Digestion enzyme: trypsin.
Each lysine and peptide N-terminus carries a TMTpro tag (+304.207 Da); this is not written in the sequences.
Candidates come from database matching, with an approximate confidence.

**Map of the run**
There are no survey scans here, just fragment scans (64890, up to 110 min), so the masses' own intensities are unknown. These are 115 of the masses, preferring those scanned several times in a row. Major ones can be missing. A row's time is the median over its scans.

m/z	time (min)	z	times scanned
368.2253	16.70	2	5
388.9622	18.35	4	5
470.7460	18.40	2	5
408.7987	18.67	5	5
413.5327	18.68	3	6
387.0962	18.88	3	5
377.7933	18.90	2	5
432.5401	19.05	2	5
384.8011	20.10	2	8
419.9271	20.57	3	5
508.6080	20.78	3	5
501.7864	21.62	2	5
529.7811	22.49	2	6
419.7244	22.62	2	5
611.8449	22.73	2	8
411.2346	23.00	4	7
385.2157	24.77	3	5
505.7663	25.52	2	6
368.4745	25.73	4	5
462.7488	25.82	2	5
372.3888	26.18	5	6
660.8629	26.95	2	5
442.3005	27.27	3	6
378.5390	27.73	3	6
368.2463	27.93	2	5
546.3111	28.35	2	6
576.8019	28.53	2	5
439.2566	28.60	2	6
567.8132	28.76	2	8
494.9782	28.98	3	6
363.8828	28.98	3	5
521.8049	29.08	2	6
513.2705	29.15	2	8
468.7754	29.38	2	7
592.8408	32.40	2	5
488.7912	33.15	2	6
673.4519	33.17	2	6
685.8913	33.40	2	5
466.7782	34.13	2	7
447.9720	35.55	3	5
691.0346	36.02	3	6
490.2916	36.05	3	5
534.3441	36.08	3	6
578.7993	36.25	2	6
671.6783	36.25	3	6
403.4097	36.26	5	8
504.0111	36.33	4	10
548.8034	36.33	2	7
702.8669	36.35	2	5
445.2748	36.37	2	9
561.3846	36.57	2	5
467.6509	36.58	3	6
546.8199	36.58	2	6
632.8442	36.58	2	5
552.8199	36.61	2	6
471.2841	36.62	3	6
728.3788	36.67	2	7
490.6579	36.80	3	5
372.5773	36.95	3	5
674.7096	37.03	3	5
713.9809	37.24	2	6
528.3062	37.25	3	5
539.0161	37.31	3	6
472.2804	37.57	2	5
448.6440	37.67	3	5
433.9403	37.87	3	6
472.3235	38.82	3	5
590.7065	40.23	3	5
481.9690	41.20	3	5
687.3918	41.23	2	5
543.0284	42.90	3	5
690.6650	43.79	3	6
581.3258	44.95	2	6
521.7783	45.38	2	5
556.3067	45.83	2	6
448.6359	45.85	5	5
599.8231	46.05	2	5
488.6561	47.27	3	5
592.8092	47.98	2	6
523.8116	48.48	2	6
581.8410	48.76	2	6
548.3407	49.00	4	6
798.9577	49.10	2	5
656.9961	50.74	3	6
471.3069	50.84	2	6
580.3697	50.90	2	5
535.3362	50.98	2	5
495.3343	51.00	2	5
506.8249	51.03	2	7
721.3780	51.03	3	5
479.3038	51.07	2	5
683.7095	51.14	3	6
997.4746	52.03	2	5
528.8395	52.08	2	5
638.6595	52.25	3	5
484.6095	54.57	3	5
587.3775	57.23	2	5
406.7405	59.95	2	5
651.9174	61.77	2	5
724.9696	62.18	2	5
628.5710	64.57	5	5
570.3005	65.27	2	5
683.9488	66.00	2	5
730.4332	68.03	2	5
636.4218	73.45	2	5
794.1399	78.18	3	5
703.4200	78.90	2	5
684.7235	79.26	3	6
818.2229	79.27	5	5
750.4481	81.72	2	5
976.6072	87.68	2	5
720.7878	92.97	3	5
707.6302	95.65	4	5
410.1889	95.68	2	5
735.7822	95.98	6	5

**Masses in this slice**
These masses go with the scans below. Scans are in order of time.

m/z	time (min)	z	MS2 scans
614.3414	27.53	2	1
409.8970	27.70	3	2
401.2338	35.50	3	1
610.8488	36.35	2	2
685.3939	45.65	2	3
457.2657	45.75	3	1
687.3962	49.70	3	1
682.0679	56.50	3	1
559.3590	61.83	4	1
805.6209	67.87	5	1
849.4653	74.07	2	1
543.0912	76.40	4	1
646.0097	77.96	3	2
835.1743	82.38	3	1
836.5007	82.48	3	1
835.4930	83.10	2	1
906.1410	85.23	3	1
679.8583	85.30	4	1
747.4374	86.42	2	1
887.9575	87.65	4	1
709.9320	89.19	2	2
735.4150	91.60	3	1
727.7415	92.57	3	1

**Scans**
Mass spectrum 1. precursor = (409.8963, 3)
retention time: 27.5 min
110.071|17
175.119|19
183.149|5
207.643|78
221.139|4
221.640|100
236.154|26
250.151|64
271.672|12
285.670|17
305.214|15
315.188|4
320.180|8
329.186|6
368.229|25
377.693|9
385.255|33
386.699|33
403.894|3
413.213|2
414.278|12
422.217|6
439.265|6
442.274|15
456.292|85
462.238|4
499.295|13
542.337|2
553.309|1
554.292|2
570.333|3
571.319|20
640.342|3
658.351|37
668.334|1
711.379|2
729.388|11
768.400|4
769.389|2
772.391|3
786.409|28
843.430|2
Identified fragments:
mz,ion
221.640,b1²⁺
456.292,y4
250.151,b2²⁺
658.351,y6
386.699,b5²⁺
385.255,y3
786.409,y8
368.229,y3-NH3
571.319,y5
175.119,y1
110.071,imm(H)
285.670,b3²⁺
305.214,intact tag
442.274,b1
499.295,b2
414.278,a1
729.388,y7
377.693,b5-H2O²⁺
320.180,b4-H2O²⁺
422.217,b6²⁺
439.265,y4-NH3
329.186,b4²⁺
768.400,y8-H2O
570.333,b3
640.342,y6-H2O
772.391,b5
403.894,precursor-H2O³⁺
413.213,b6-H2O²⁺
843.430,b6
711.379,y7-H2O
554.292,y5-NH3
769.389,y8-NH3
542.337,a3
553.309,y5-H2O
Rank 1: HGASDAPLR - 99%

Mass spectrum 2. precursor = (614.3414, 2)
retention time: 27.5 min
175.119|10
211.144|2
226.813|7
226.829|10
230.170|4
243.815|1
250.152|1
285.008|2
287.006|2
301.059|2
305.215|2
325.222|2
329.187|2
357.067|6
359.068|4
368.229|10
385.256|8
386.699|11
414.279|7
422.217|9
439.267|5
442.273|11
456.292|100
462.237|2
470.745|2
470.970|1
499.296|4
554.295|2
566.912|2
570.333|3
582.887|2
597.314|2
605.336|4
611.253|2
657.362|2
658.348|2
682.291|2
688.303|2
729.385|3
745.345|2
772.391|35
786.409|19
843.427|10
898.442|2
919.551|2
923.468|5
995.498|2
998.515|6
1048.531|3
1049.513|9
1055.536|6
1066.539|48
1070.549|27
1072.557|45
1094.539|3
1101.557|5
Same neutral mass as scan 1, in a different charge state and at about the same time. Shared peaks include that scan's b6, b6²⁺, y1, y3, y4, y6, y7 and y8.
Identified fragments:
mz,ion
456.292,y4
772.391,b5
786.409,y8
386.699,b5²⁺
442.273,b1
843.427,b6
175.119,y1
368.229,y3-NH3
422.217,b6²⁺
385.256,y3
414.279,a1
439.267,y4-NH3
605.336,precursor-H2O²⁺
499.296,b2
570.333,b3
729.385,y7
305.215,intact tag
657.362,b4
470.745,b7²⁺
211.144,int(PL)
554.295,y5-NH3
329.187,b4²⁺
658.348,y6
Rank 1: HGASDAPLR - 99%

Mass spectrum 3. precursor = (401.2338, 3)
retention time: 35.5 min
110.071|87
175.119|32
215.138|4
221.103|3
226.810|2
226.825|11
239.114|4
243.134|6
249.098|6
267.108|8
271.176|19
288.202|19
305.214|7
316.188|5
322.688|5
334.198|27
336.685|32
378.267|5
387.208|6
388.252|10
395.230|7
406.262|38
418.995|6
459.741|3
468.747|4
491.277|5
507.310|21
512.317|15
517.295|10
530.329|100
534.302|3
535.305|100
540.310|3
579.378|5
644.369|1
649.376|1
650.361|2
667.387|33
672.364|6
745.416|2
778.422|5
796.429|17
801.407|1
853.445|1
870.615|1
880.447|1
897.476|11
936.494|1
Identified fragments:
mz,ion
535.305,b2
530.329,y4
110.071,imm(H)
406.262,b1
667.387,y5
175.119,y1
336.685,b3²⁺
334.198,y5²⁺
507.310,a2
288.202,y2
271.176,y2-NH3
796.429,y6
512.317,y4-H2O
517.295,b2-H2O
267.108,int(EH)
305.214,intact tag
395.230,precursor-H2O³⁺
249.098,int(EH-H2O)
243.134,int(EI)
672.364,b3
378.267,a1
778.422,y6-H2O
215.138,int(EI-CO)
239.114,int(EH-CO)
650.361,y5-NH3
644.369,a3
649.376,y5-H2O
801.407,b4
Rank 1: TEHEILR - 99%

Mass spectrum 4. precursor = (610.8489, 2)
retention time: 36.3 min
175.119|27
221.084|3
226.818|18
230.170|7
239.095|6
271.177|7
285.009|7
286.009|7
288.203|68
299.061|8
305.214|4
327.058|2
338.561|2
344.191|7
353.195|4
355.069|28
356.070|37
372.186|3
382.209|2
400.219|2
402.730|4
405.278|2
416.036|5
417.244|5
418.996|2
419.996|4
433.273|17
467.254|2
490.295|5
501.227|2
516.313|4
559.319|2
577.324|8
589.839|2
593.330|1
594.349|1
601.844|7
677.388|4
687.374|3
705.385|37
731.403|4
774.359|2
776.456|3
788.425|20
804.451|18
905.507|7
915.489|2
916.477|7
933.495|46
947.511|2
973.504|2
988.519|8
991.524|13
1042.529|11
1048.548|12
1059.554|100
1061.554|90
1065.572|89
Identified fragments:
mz,ion
288.203,y2
933.495,b6
705.385,b4
175.119,y1
788.425,y7
804.451,b5
433.273,b1
577.324,b3
601.844,precursor-H2O²⁺
916.477,b6-NH3
271.177,y2-NH3
417.244,y3
490.295,b2
305.214,intact tag
677.388,a4
516.313,y4
731.403,y6
776.456,a5
687.374,b4-H2O
372.186,int(GSQV)
400.219,y3-NH3
405.278,a1
915.489,b6-H2O
559.319,b3-H2O
Rank 1: QGSQVEIR - 99%

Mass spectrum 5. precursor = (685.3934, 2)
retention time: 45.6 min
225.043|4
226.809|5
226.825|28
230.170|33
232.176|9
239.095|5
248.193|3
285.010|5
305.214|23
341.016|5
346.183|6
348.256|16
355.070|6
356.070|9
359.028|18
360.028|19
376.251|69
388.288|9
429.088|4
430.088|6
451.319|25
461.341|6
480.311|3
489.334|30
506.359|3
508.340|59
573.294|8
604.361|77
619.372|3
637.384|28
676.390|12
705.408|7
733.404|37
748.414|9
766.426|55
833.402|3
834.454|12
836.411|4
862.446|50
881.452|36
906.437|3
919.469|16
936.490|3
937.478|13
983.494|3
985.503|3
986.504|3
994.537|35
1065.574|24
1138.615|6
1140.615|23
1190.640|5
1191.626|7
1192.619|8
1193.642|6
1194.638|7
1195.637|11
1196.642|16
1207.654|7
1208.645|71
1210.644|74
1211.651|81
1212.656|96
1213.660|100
Identified fragments:
mz,ion
604.361,b3
376.251,b1
508.340,y2
766.426,y4
862.446,b5
733.404,b4
881.452,y5
994.537,y6
489.334,b2
637.384,y3
451.319,y1
305.214,intact tag
919.469,b6
348.256,a1
834.454,a5
676.390,precursor-H2O²⁺
748.414,y4-H2O
705.408,a4
461.341,a2
619.372,y3-H2O
Rank 1: ALDEEGK - 99%

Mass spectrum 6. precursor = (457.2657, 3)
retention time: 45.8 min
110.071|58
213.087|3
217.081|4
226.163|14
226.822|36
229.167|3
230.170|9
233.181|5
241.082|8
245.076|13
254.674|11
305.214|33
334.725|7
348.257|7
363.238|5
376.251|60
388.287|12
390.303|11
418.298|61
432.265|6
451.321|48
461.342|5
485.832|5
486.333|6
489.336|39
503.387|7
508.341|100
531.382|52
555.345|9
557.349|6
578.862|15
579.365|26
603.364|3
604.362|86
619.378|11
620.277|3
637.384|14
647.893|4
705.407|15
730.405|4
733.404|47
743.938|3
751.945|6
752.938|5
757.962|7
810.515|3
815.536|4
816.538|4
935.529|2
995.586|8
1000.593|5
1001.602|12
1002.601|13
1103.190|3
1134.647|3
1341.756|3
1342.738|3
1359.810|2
The same neutral mass as scan 5, at another charge and at about the same time. Shared peaks include scan 5's b1, b2, b3, b4, y1, y2 and y3.
Identified fragments:
mz,ion
508.341,y2
604.362,b3
376.251,b1
451.321,y1
733.404,b4
489.336,b2
305.214,intact tag
705.407,a4
637.384,y3
226.163,y1²⁺
245.076,int(DE)
619.378,y3-H2O
254.674,y2²⁺
348.257,a1
461.342,a2
217.081,int(DE-CO)
Rank 1: ALDEEGK - 95%

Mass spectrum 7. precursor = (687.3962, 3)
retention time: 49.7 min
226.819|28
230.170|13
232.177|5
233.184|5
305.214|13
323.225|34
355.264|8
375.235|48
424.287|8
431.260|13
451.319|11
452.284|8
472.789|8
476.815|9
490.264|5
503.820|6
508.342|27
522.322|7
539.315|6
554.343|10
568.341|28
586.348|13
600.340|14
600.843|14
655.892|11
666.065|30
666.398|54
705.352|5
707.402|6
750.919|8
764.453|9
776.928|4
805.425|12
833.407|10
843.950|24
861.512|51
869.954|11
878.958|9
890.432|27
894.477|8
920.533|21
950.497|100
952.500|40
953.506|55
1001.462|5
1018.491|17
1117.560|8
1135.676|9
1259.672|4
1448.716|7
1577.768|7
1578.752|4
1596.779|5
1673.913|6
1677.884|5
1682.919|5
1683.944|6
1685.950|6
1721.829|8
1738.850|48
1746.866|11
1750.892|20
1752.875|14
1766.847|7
Identified fragments:
mz,ion
666.398,precursor-CH4SO³⁺ 13C
861.512,y6
666.065,precursor-CH4SO³⁺
508.342,y2
600.843,b4²⁺ 13C
600.340,b4²⁺
305.214,intact tag
431.260,y6²⁺
451.319,y1
1135.676,b4-CH4SO
764.453,y5
776.928,b8²⁺
1259.672,y9-CH4SO
Rank 1: KM(ox)WEPGAQGK - 90%

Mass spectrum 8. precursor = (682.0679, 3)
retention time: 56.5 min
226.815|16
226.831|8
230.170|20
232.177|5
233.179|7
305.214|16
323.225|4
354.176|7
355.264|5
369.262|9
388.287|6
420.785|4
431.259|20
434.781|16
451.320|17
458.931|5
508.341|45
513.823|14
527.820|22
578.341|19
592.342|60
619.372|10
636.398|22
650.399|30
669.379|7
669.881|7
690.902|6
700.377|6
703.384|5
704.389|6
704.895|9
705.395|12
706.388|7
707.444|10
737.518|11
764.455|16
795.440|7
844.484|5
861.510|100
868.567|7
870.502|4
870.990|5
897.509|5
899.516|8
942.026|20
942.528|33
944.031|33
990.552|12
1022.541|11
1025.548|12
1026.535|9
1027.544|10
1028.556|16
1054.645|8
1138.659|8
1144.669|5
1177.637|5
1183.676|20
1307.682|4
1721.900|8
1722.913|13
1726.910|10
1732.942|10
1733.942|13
Relative to scan 7, the neutral mass is about 15.98 Da lighter. The peaks in common include scan 7's y1, y2, y5, y6 and y6²⁺. Shifted by that mass, divided by the ion's charge: that scan's b4²⁺ to 592.342.
Identified fragments:
mz,ion
861.510,y6
592.342,b4²⁺
508.341,y2
636.398,y3
527.820,b3²⁺
1183.676,b4
431.259,y6²⁺
451.320,y1
764.455,y5
434.781,b2²⁺
305.214,intact tag
990.552,y7
705.395,b7²⁺ 13C
737.518,b1
619.372,y3-NH3
369.262,b1²⁺
704.895,b7²⁺
354.176,int(PGAQ)
669.881,b6²⁺ 13C
669.379,b6²⁺
844.484,y6-NH3
1307.682,y9
Rank 1: KMWEPGAQGK - 99%

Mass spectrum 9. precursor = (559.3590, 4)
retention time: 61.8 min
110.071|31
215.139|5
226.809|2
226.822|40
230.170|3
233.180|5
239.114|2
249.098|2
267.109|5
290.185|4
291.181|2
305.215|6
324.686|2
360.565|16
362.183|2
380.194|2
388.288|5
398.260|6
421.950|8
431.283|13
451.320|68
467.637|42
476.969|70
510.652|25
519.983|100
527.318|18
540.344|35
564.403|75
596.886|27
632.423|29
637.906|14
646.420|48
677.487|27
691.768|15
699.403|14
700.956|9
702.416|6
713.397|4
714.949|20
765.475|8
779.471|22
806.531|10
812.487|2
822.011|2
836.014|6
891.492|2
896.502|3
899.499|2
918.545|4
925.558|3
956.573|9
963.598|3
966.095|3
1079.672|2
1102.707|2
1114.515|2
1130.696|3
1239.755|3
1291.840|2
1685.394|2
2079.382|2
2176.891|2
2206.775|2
Identified fragments:
mz,ion
519.983,b8³⁺
564.403,y2
476.969,b7³⁺
451.320,y1
646.420,b6²⁺
540.344,b4²⁺
110.071,imm(H)
596.886,b5²⁺
677.487,y3
779.471,b8²⁺
714.949,b7²⁺
360.565,b4³⁺
637.906,b6-NH3²⁺
431.283,b6³⁺
806.531,y4
836.014,b9²⁺
398.260,b5³⁺
305.215,intact tag
267.109,int(HE)
1291.840,b6
380.194,int(HEI)
362.183,int(HEI-H2O)
249.098,int(HE-H2O)
239.114,int(HE-CO)
1079.672,b4
Rank 1: KRADLVHEILK - 99%

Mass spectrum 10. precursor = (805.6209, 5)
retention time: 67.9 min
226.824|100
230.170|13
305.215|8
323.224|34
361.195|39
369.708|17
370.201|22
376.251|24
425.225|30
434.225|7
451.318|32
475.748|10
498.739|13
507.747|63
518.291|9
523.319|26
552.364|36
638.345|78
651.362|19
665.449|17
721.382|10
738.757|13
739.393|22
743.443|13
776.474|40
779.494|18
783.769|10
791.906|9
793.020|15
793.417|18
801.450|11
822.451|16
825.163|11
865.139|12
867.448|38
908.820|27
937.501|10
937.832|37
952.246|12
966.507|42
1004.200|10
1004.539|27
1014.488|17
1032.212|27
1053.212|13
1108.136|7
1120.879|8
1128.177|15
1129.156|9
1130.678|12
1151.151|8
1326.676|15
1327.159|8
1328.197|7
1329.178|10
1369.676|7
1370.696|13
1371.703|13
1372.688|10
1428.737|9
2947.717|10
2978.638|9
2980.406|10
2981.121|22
Identified fragments: none
Rank 1: not identified

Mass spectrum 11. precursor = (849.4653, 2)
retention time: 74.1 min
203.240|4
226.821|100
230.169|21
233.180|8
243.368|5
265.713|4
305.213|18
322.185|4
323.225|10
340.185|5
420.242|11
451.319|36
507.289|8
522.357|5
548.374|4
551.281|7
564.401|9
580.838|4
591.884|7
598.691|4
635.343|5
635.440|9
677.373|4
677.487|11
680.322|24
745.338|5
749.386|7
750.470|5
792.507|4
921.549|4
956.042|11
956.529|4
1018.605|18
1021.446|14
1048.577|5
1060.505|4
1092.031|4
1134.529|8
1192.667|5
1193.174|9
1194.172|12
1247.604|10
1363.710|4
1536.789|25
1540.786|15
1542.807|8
Identified fragments:
mz,ion
451.319,y1
680.322,b3
1018.605,y6
305.213,intact tag
1021.446,b6
677.487,y3
420.242,b1
1247.604,b8
564.401,y2
1134.529,b7
551.281,b2
792.507,y4
921.549,y5
Rank 1: DMEPEDLLK - 99%

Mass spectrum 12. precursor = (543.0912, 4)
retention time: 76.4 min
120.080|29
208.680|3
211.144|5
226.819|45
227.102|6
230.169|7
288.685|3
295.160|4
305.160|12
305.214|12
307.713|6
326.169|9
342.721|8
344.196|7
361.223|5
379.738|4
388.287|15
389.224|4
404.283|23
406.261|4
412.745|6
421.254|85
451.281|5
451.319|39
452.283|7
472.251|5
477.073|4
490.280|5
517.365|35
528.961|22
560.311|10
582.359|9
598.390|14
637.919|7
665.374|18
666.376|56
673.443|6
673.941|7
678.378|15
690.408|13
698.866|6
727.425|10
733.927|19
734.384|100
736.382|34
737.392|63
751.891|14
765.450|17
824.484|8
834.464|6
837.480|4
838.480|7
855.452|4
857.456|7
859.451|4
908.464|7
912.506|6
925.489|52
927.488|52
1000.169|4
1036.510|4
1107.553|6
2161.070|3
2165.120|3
Identified fragments:
mz,ion
451.319,y1
517.365,b2
120.080,imm(F)
404.283,b1
598.390,y2
305.214,intact tag
727.425,y3
824.484,y4
673.941,b7²⁺ 13C
637.919,b6²⁺
673.443,b7²⁺
412.745,y4²⁺
Rank 1: VIPLDKAPEFK - 99%

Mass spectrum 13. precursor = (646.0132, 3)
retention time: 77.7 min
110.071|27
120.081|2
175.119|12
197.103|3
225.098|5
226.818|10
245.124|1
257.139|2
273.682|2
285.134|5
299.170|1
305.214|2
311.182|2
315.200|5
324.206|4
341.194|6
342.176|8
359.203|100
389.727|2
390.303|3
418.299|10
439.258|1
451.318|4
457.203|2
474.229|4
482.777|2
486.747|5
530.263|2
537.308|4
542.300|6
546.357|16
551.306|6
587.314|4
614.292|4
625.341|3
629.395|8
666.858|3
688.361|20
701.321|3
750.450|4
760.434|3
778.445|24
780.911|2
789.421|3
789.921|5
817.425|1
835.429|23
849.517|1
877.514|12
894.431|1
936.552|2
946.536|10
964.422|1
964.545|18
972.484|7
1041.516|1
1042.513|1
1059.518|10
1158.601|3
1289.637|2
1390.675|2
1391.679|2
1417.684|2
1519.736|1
Identified fragments:
mz,ion
359.203,y3
110.071,imm(H)
778.445,b4
835.429,y7
688.361,y6
964.545,b6
546.357,b2
877.514,b5
175.119,y1
418.299,b1
1059.518,y9
946.536,b6-H2O
342.176,y3-NH3
629.395,b3-H2O
972.484,y8
341.194,y3-H2O
551.306,b7²⁺
542.300,b7-H2O²⁺
789.921,b11²⁺ 13C
225.098,int(SH)
486.747,y8²⁺
285.134,int(HF)
587.314,y5
750.450,a4
474.229,y4
789.421,b11²⁺
390.303,a1
197.103,int(SH-CO)
760.434,b4-H2O
1391.679,y12 13C
305.214,intact tag
257.139,int(HF-CO)
457.203,y4-NH3
530.263,y9²⁺
780.911,b11-NH3²⁺
936.552,a6
1289.637,y11
120.081,imm(F)
1390.675,y12
1042.513,y9-H2O 13C
1041.516,y9-H2O
817.425,y7-H2O
245.124,y2-NH3
849.517,a5
Rank 1: LQTMVSHFTIDPSR - 99%

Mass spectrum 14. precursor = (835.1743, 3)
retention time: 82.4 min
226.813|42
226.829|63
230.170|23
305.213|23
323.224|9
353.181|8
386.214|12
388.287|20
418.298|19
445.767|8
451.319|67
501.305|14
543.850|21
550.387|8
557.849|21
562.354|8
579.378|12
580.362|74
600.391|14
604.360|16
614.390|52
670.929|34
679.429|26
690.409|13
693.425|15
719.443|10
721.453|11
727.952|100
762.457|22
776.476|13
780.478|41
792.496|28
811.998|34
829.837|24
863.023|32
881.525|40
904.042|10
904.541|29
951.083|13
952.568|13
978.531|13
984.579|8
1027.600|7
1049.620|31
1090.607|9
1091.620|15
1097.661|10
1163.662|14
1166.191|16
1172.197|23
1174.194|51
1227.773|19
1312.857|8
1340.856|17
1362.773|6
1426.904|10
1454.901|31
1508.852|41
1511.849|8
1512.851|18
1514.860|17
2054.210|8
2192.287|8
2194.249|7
Identified fragments:
mz,ion
727.952,b10²⁺
580.362,y2
451.319,y1
614.390,b8²⁺
780.478,y4
881.525,y5
811.998,b12²⁺
670.929,b9²⁺
1454.901,b10
1049.620,y7
679.429,y3
305.213,intact tag
557.849,b7²⁺
1227.773,b8
418.298,b1
1340.856,b9
604.360,b3
1163.662,y8
501.305,b6²⁺
776.476,b11²⁺
952.568,y6
719.443,b10-NH3²⁺
1426.904,a10
904.042,b14-H2O²⁺
1097.661,b7-NH3
562.354,y2-H2O
984.579,b6-NH3
1312.857,a9
Rank 1: IADRLQIIINPATTVEK - 99%

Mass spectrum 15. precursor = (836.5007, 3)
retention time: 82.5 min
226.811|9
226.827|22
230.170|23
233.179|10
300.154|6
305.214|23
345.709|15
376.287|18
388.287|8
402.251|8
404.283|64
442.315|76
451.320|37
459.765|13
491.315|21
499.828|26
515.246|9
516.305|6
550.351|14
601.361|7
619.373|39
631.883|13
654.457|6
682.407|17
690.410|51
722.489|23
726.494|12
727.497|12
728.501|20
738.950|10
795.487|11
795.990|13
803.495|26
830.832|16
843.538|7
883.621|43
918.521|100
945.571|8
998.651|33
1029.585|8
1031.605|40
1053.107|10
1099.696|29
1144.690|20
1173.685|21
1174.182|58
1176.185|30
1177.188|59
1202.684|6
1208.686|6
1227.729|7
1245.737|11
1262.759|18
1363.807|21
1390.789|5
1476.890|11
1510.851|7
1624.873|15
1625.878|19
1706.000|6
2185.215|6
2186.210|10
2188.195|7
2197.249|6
Identified fragments: none
Rank 1: no confident match

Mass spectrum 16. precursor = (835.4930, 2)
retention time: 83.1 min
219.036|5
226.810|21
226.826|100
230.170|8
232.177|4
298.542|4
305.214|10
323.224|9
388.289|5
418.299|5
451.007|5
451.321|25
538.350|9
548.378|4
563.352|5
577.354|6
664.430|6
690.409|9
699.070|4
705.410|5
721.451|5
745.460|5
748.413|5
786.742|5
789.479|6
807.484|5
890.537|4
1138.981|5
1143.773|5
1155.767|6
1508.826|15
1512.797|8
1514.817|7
Identified fragments: none
Rank 1: no reliable match

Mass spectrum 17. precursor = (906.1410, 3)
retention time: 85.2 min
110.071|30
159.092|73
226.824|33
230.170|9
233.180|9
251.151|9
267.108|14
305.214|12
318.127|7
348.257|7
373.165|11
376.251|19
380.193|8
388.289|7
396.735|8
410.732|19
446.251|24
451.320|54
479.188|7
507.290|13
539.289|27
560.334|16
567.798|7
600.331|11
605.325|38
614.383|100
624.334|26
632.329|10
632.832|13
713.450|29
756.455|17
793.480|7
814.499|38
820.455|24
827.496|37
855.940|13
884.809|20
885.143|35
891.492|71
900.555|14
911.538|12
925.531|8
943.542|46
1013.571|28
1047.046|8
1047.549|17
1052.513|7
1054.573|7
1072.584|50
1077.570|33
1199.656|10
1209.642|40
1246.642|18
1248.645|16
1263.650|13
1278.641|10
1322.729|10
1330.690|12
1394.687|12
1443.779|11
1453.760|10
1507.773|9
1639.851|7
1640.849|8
Identified fragments:
mz,ion
614.383,y2
159.092,imm(W)
891.492,b6
451.320,y1
1072.584,y6
943.542,y5
1209.642,y7
605.325,y7²⁺
814.499,y4
827.496,b6-CH4SO
885.143,precursor-CH4SO³⁺ 13C
1077.570,b7
110.071,imm(H)
713.450,y3
1013.571,b7-CH4SO
624.334,b3
820.455,b5
884.809,precursor-CH4SO³⁺
376.251,b1
756.455,b5-CH4SO
1047.549,y14²⁺ 13C
560.334,b3-CH4SO
267.108,int(HE)
1263.650,b8
305.214,intact tag
1394.687,b9
1330.690,b9-CH4SO
1443.779,b10-CH4SO
373.165,int(WW)
1322.729,y8
1453.760,y9
1199.656,b8-CH4SO
251.151,int(LH)
1507.773,b10
1640.849,y10 13C
925.531,y5-H2O
380.193,int(LHE)
1047.046,y14²⁺
1639.851,y10
348.257,a1
1054.573,y6-H2O
318.127,int(WM)
Rank 1: AM(ox)TPVAWWMLHEETVYK - 99%

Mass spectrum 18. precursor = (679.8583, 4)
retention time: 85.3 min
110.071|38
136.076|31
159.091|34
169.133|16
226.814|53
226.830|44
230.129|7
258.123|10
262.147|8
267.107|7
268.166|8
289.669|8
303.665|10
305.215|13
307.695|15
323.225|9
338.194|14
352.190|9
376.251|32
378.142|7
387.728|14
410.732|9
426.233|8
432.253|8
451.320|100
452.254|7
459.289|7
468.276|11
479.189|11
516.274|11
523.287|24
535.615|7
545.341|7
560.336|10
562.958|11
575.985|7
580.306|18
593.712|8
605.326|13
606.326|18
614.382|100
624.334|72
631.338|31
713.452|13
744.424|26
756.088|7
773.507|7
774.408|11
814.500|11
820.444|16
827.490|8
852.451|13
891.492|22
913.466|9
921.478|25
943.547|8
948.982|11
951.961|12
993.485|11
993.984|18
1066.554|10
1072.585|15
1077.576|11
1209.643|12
Same neutral mass as scan 17, at another charge and at about the same time. The peaks in common include that scan's y1, y2, y3, y4, y5, y6, y7 and y7²⁺.
Identified fragments:
mz,ion
614.382,y2
451.320,y1
624.334,b3
110.071,imm(H)
159.091,imm(W)
376.251,b1
136.076,imm(Y)
523.287,b2
891.492,b6
606.326,b3-H2O
993.984,b14-H2O²⁺ 13C
1072.585,y6
307.695,y2²⁺
305.215,intact tag
713.452,y3
605.326,y7²⁺
1209.643,y7
951.961,b13²⁺
814.500,y4
1077.576,b7
948.982,y12²⁺
993.485,b14-H2O²⁺
258.123,int(AW)
560.336,b3-CH4SO
913.466,y11²⁺
943.547,y5
268.166,int(PVA)
827.490,b6-CH4SO
459.289,b2-CH4SO
230.129,int(AW-CO)
267.107,int(HE)
Rank 1: AM(ox)TPVAWWMLHEETVYK - 99%

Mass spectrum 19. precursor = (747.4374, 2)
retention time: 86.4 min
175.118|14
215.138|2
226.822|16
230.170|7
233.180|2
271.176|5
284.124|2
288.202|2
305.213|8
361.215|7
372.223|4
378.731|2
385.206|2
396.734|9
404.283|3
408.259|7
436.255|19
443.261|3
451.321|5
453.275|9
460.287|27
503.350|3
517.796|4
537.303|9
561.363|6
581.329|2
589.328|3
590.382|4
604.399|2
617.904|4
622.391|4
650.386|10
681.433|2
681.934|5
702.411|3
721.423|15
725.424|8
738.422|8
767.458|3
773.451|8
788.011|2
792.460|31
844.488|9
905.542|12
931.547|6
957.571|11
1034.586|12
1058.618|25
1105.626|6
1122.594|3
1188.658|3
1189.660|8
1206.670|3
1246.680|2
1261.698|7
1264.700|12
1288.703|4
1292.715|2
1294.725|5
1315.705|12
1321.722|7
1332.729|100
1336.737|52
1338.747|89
Identified fragments:
mz,ion
792.460,b5
460.287,y4
1058.618,y10
436.255,b1
721.423,b4
175.118,y1
1034.586,b7
905.542,b6
957.571,y9
650.386,b3
844.488,y8
537.303,b2
773.451,y7
305.213,intact tag
408.259,a1
1105.626,b8
271.176,y2-NH3
372.223,y3-NH3
622.391,a3
1188.658,b9-H2O
702.411,y6
1206.670,b9
589.328,y5
443.261,y4-NH3
288.202,y2
385.206,int(AALE)
Rank 1: MTLAALEATLR - 99%

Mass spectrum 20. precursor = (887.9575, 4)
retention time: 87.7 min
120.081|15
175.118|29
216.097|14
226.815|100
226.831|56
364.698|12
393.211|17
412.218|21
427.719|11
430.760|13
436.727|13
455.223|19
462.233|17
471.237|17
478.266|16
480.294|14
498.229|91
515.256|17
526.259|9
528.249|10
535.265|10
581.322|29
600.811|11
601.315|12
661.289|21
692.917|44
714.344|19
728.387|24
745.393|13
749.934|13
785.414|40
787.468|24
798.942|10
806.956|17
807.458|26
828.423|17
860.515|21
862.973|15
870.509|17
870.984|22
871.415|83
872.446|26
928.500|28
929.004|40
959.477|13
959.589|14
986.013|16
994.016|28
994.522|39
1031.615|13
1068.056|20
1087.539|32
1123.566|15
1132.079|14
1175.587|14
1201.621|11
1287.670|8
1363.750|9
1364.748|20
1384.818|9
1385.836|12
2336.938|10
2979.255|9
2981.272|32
Identified fragments:
mz,ion
692.917,y9²⁺
929.004,y13²⁺ 13C
785.414,b4
994.522,y14²⁺ 13C
1087.539,b7
581.322,b2
175.118,y1
928.500,y13²⁺
994.016,y14²⁺
807.458,y11²⁺ 13C
872.446,b5
728.387,b3
870.984,y12²⁺
412.218,int(NPLS)
806.956,y11²⁺
120.081,imm(F)
959.477,b6
749.934,y10²⁺
1384.818,y9
Rank 1: EFFGSSQLSQFMDQNNPLSEITHKR - 99%

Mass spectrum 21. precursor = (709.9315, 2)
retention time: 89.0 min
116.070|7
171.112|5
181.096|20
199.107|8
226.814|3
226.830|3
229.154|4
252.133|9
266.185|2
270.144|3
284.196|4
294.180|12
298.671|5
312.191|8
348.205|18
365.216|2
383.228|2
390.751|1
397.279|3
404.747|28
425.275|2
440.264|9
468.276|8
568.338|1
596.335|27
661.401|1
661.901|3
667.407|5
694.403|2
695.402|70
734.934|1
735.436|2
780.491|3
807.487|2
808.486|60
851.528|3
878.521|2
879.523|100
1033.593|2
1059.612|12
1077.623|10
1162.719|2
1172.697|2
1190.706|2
Identified fragments:
mz,ion
879.523,b5
695.402,b3
808.486,b4
596.335,b2
181.096,int(PT-H2O)
1059.612,b7-H2O
294.180,int(PTL-H2O)
1077.623,b7
252.133,int(APT-H2O)
199.107,int(PT)
312.191,int(PTL)
468.276,b1
116.070,y1
667.407,a3
171.112,int(PT-CO)
284.196,int(VLA)
229.154,y2
780.491,a4
270.144,int(APT)
851.528,a5
1190.706,b8
425.275,y4-H2O
1172.697,b8-H2O
383.228,int(LAPT)
1162.719,a8
568.338,a2
Rank 1: YQVLAPTLIP - 99%

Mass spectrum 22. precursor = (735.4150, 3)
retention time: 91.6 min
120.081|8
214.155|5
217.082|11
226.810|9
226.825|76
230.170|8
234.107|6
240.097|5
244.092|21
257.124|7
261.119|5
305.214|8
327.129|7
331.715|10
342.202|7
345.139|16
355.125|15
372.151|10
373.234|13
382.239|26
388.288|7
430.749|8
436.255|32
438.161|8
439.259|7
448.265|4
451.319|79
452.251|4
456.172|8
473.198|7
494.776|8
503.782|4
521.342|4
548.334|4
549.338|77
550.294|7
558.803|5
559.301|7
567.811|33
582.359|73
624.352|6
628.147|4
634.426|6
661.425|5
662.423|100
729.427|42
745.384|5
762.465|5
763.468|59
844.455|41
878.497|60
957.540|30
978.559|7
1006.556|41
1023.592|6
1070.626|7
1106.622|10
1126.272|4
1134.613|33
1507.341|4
Identified fragments:
mz,ion
662.423,b3
451.319,y1
549.338,b2
582.359,y2
878.497,b5
763.468,b4
729.427,y3
844.455,y4
1006.556,b6
1134.613,b7
436.255,b1
957.540,y5
244.092,int(DQ)
345.139,int(TDQ)
217.082,int(TD)
1106.622,a7
372.151,int(DQQ)
120.081,imm(F)
305.214,intact tag
1070.626,y6
342.202,int(ILD)
327.129,int(TDQ-H2O)
978.559,a6
473.198,int(TDQQ)
257.124,int(QQ)
634.426,a3
521.342,a2
Rank 1: MILTDQQILDFMK - 99%

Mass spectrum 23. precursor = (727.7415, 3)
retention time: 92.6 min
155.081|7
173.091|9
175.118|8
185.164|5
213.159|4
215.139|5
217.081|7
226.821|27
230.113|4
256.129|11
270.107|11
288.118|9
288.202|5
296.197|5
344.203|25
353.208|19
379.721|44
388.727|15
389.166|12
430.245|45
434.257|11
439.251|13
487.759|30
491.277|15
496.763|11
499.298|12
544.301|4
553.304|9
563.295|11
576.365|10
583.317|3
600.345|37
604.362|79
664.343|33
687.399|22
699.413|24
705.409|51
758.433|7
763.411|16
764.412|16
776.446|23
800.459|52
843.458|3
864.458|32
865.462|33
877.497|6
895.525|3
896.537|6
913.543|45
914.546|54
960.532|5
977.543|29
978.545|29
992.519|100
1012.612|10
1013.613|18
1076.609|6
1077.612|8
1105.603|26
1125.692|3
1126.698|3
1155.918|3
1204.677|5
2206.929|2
Identified fragments:
mz,ion
992.519,b7
604.362,b3
800.459,y7-CH4SO
705.409,b4
913.543,y8-CH4SO
600.345,y5-CH4SO
865.462,y7 13C
664.343,y5
864.458,y7
978.545,y8 13C
977.543,y8
1105.603,b8
699.413,y6-CH4SO
776.446,b5
687.399,b4-H2O
763.411,y6
491.277,b2
499.298,y4-CH4SO
389.166,int(TATD)
563.295,y4
270.107,int(ATD-H2O)
434.257,b1
1012.612,y9-CH4SO
576.365,a3
173.091,int(TA)
288.118,int(ATD)
1077.612,a8
175.118,y1
217.081,int(TD)
758.433,b5-H2O
155.081,int(TA-H2O)
877.497,b6
1076.609,y9
1204.677,b9
185.164,int(LV-CO)
288.202,y2
215.139,int(IT)
213.159,int(LV)
230.113,int(TQ)
1126.698,y10-CH4SO 13C
1125.692,y10-CH4SO
Rank 1: EGITATDLVLTVTQM(ox)LR - 99%

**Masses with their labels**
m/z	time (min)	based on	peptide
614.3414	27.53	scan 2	HGASDAPLR
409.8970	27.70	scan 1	HGASDAPLR
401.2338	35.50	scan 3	TEHEILR
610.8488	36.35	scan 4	QGSQVEIR
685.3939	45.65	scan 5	ALDEEGK
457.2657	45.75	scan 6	ALDEEGK
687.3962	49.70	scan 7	KM(ox)WEPGAQGK
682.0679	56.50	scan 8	KMWEPGAQGK
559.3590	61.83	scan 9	KRADLVHEILK
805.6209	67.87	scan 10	unlabelled
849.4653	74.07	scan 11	DMEPEDLLK
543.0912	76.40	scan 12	VIPLDKAPEFK
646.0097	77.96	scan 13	LQTMVSHFTIDPSR
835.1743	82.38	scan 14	IADRLQIIINPATTVEK
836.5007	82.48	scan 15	unlabelled
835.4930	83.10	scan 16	unlabelled
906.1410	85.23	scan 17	AM(ox)TPVAWWMLHEETVYK
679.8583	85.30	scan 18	AM(ox)TPVAWWMLHEETVYK
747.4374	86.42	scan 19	MTLAALEATLR
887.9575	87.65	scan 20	EFFGSSQLSQFMDQNNPLSEITHKR
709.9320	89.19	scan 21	YQVLAPTLIP
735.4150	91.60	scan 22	MILTDQQILDFMK
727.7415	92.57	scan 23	EGITATDLVLTVTQM(ox)LR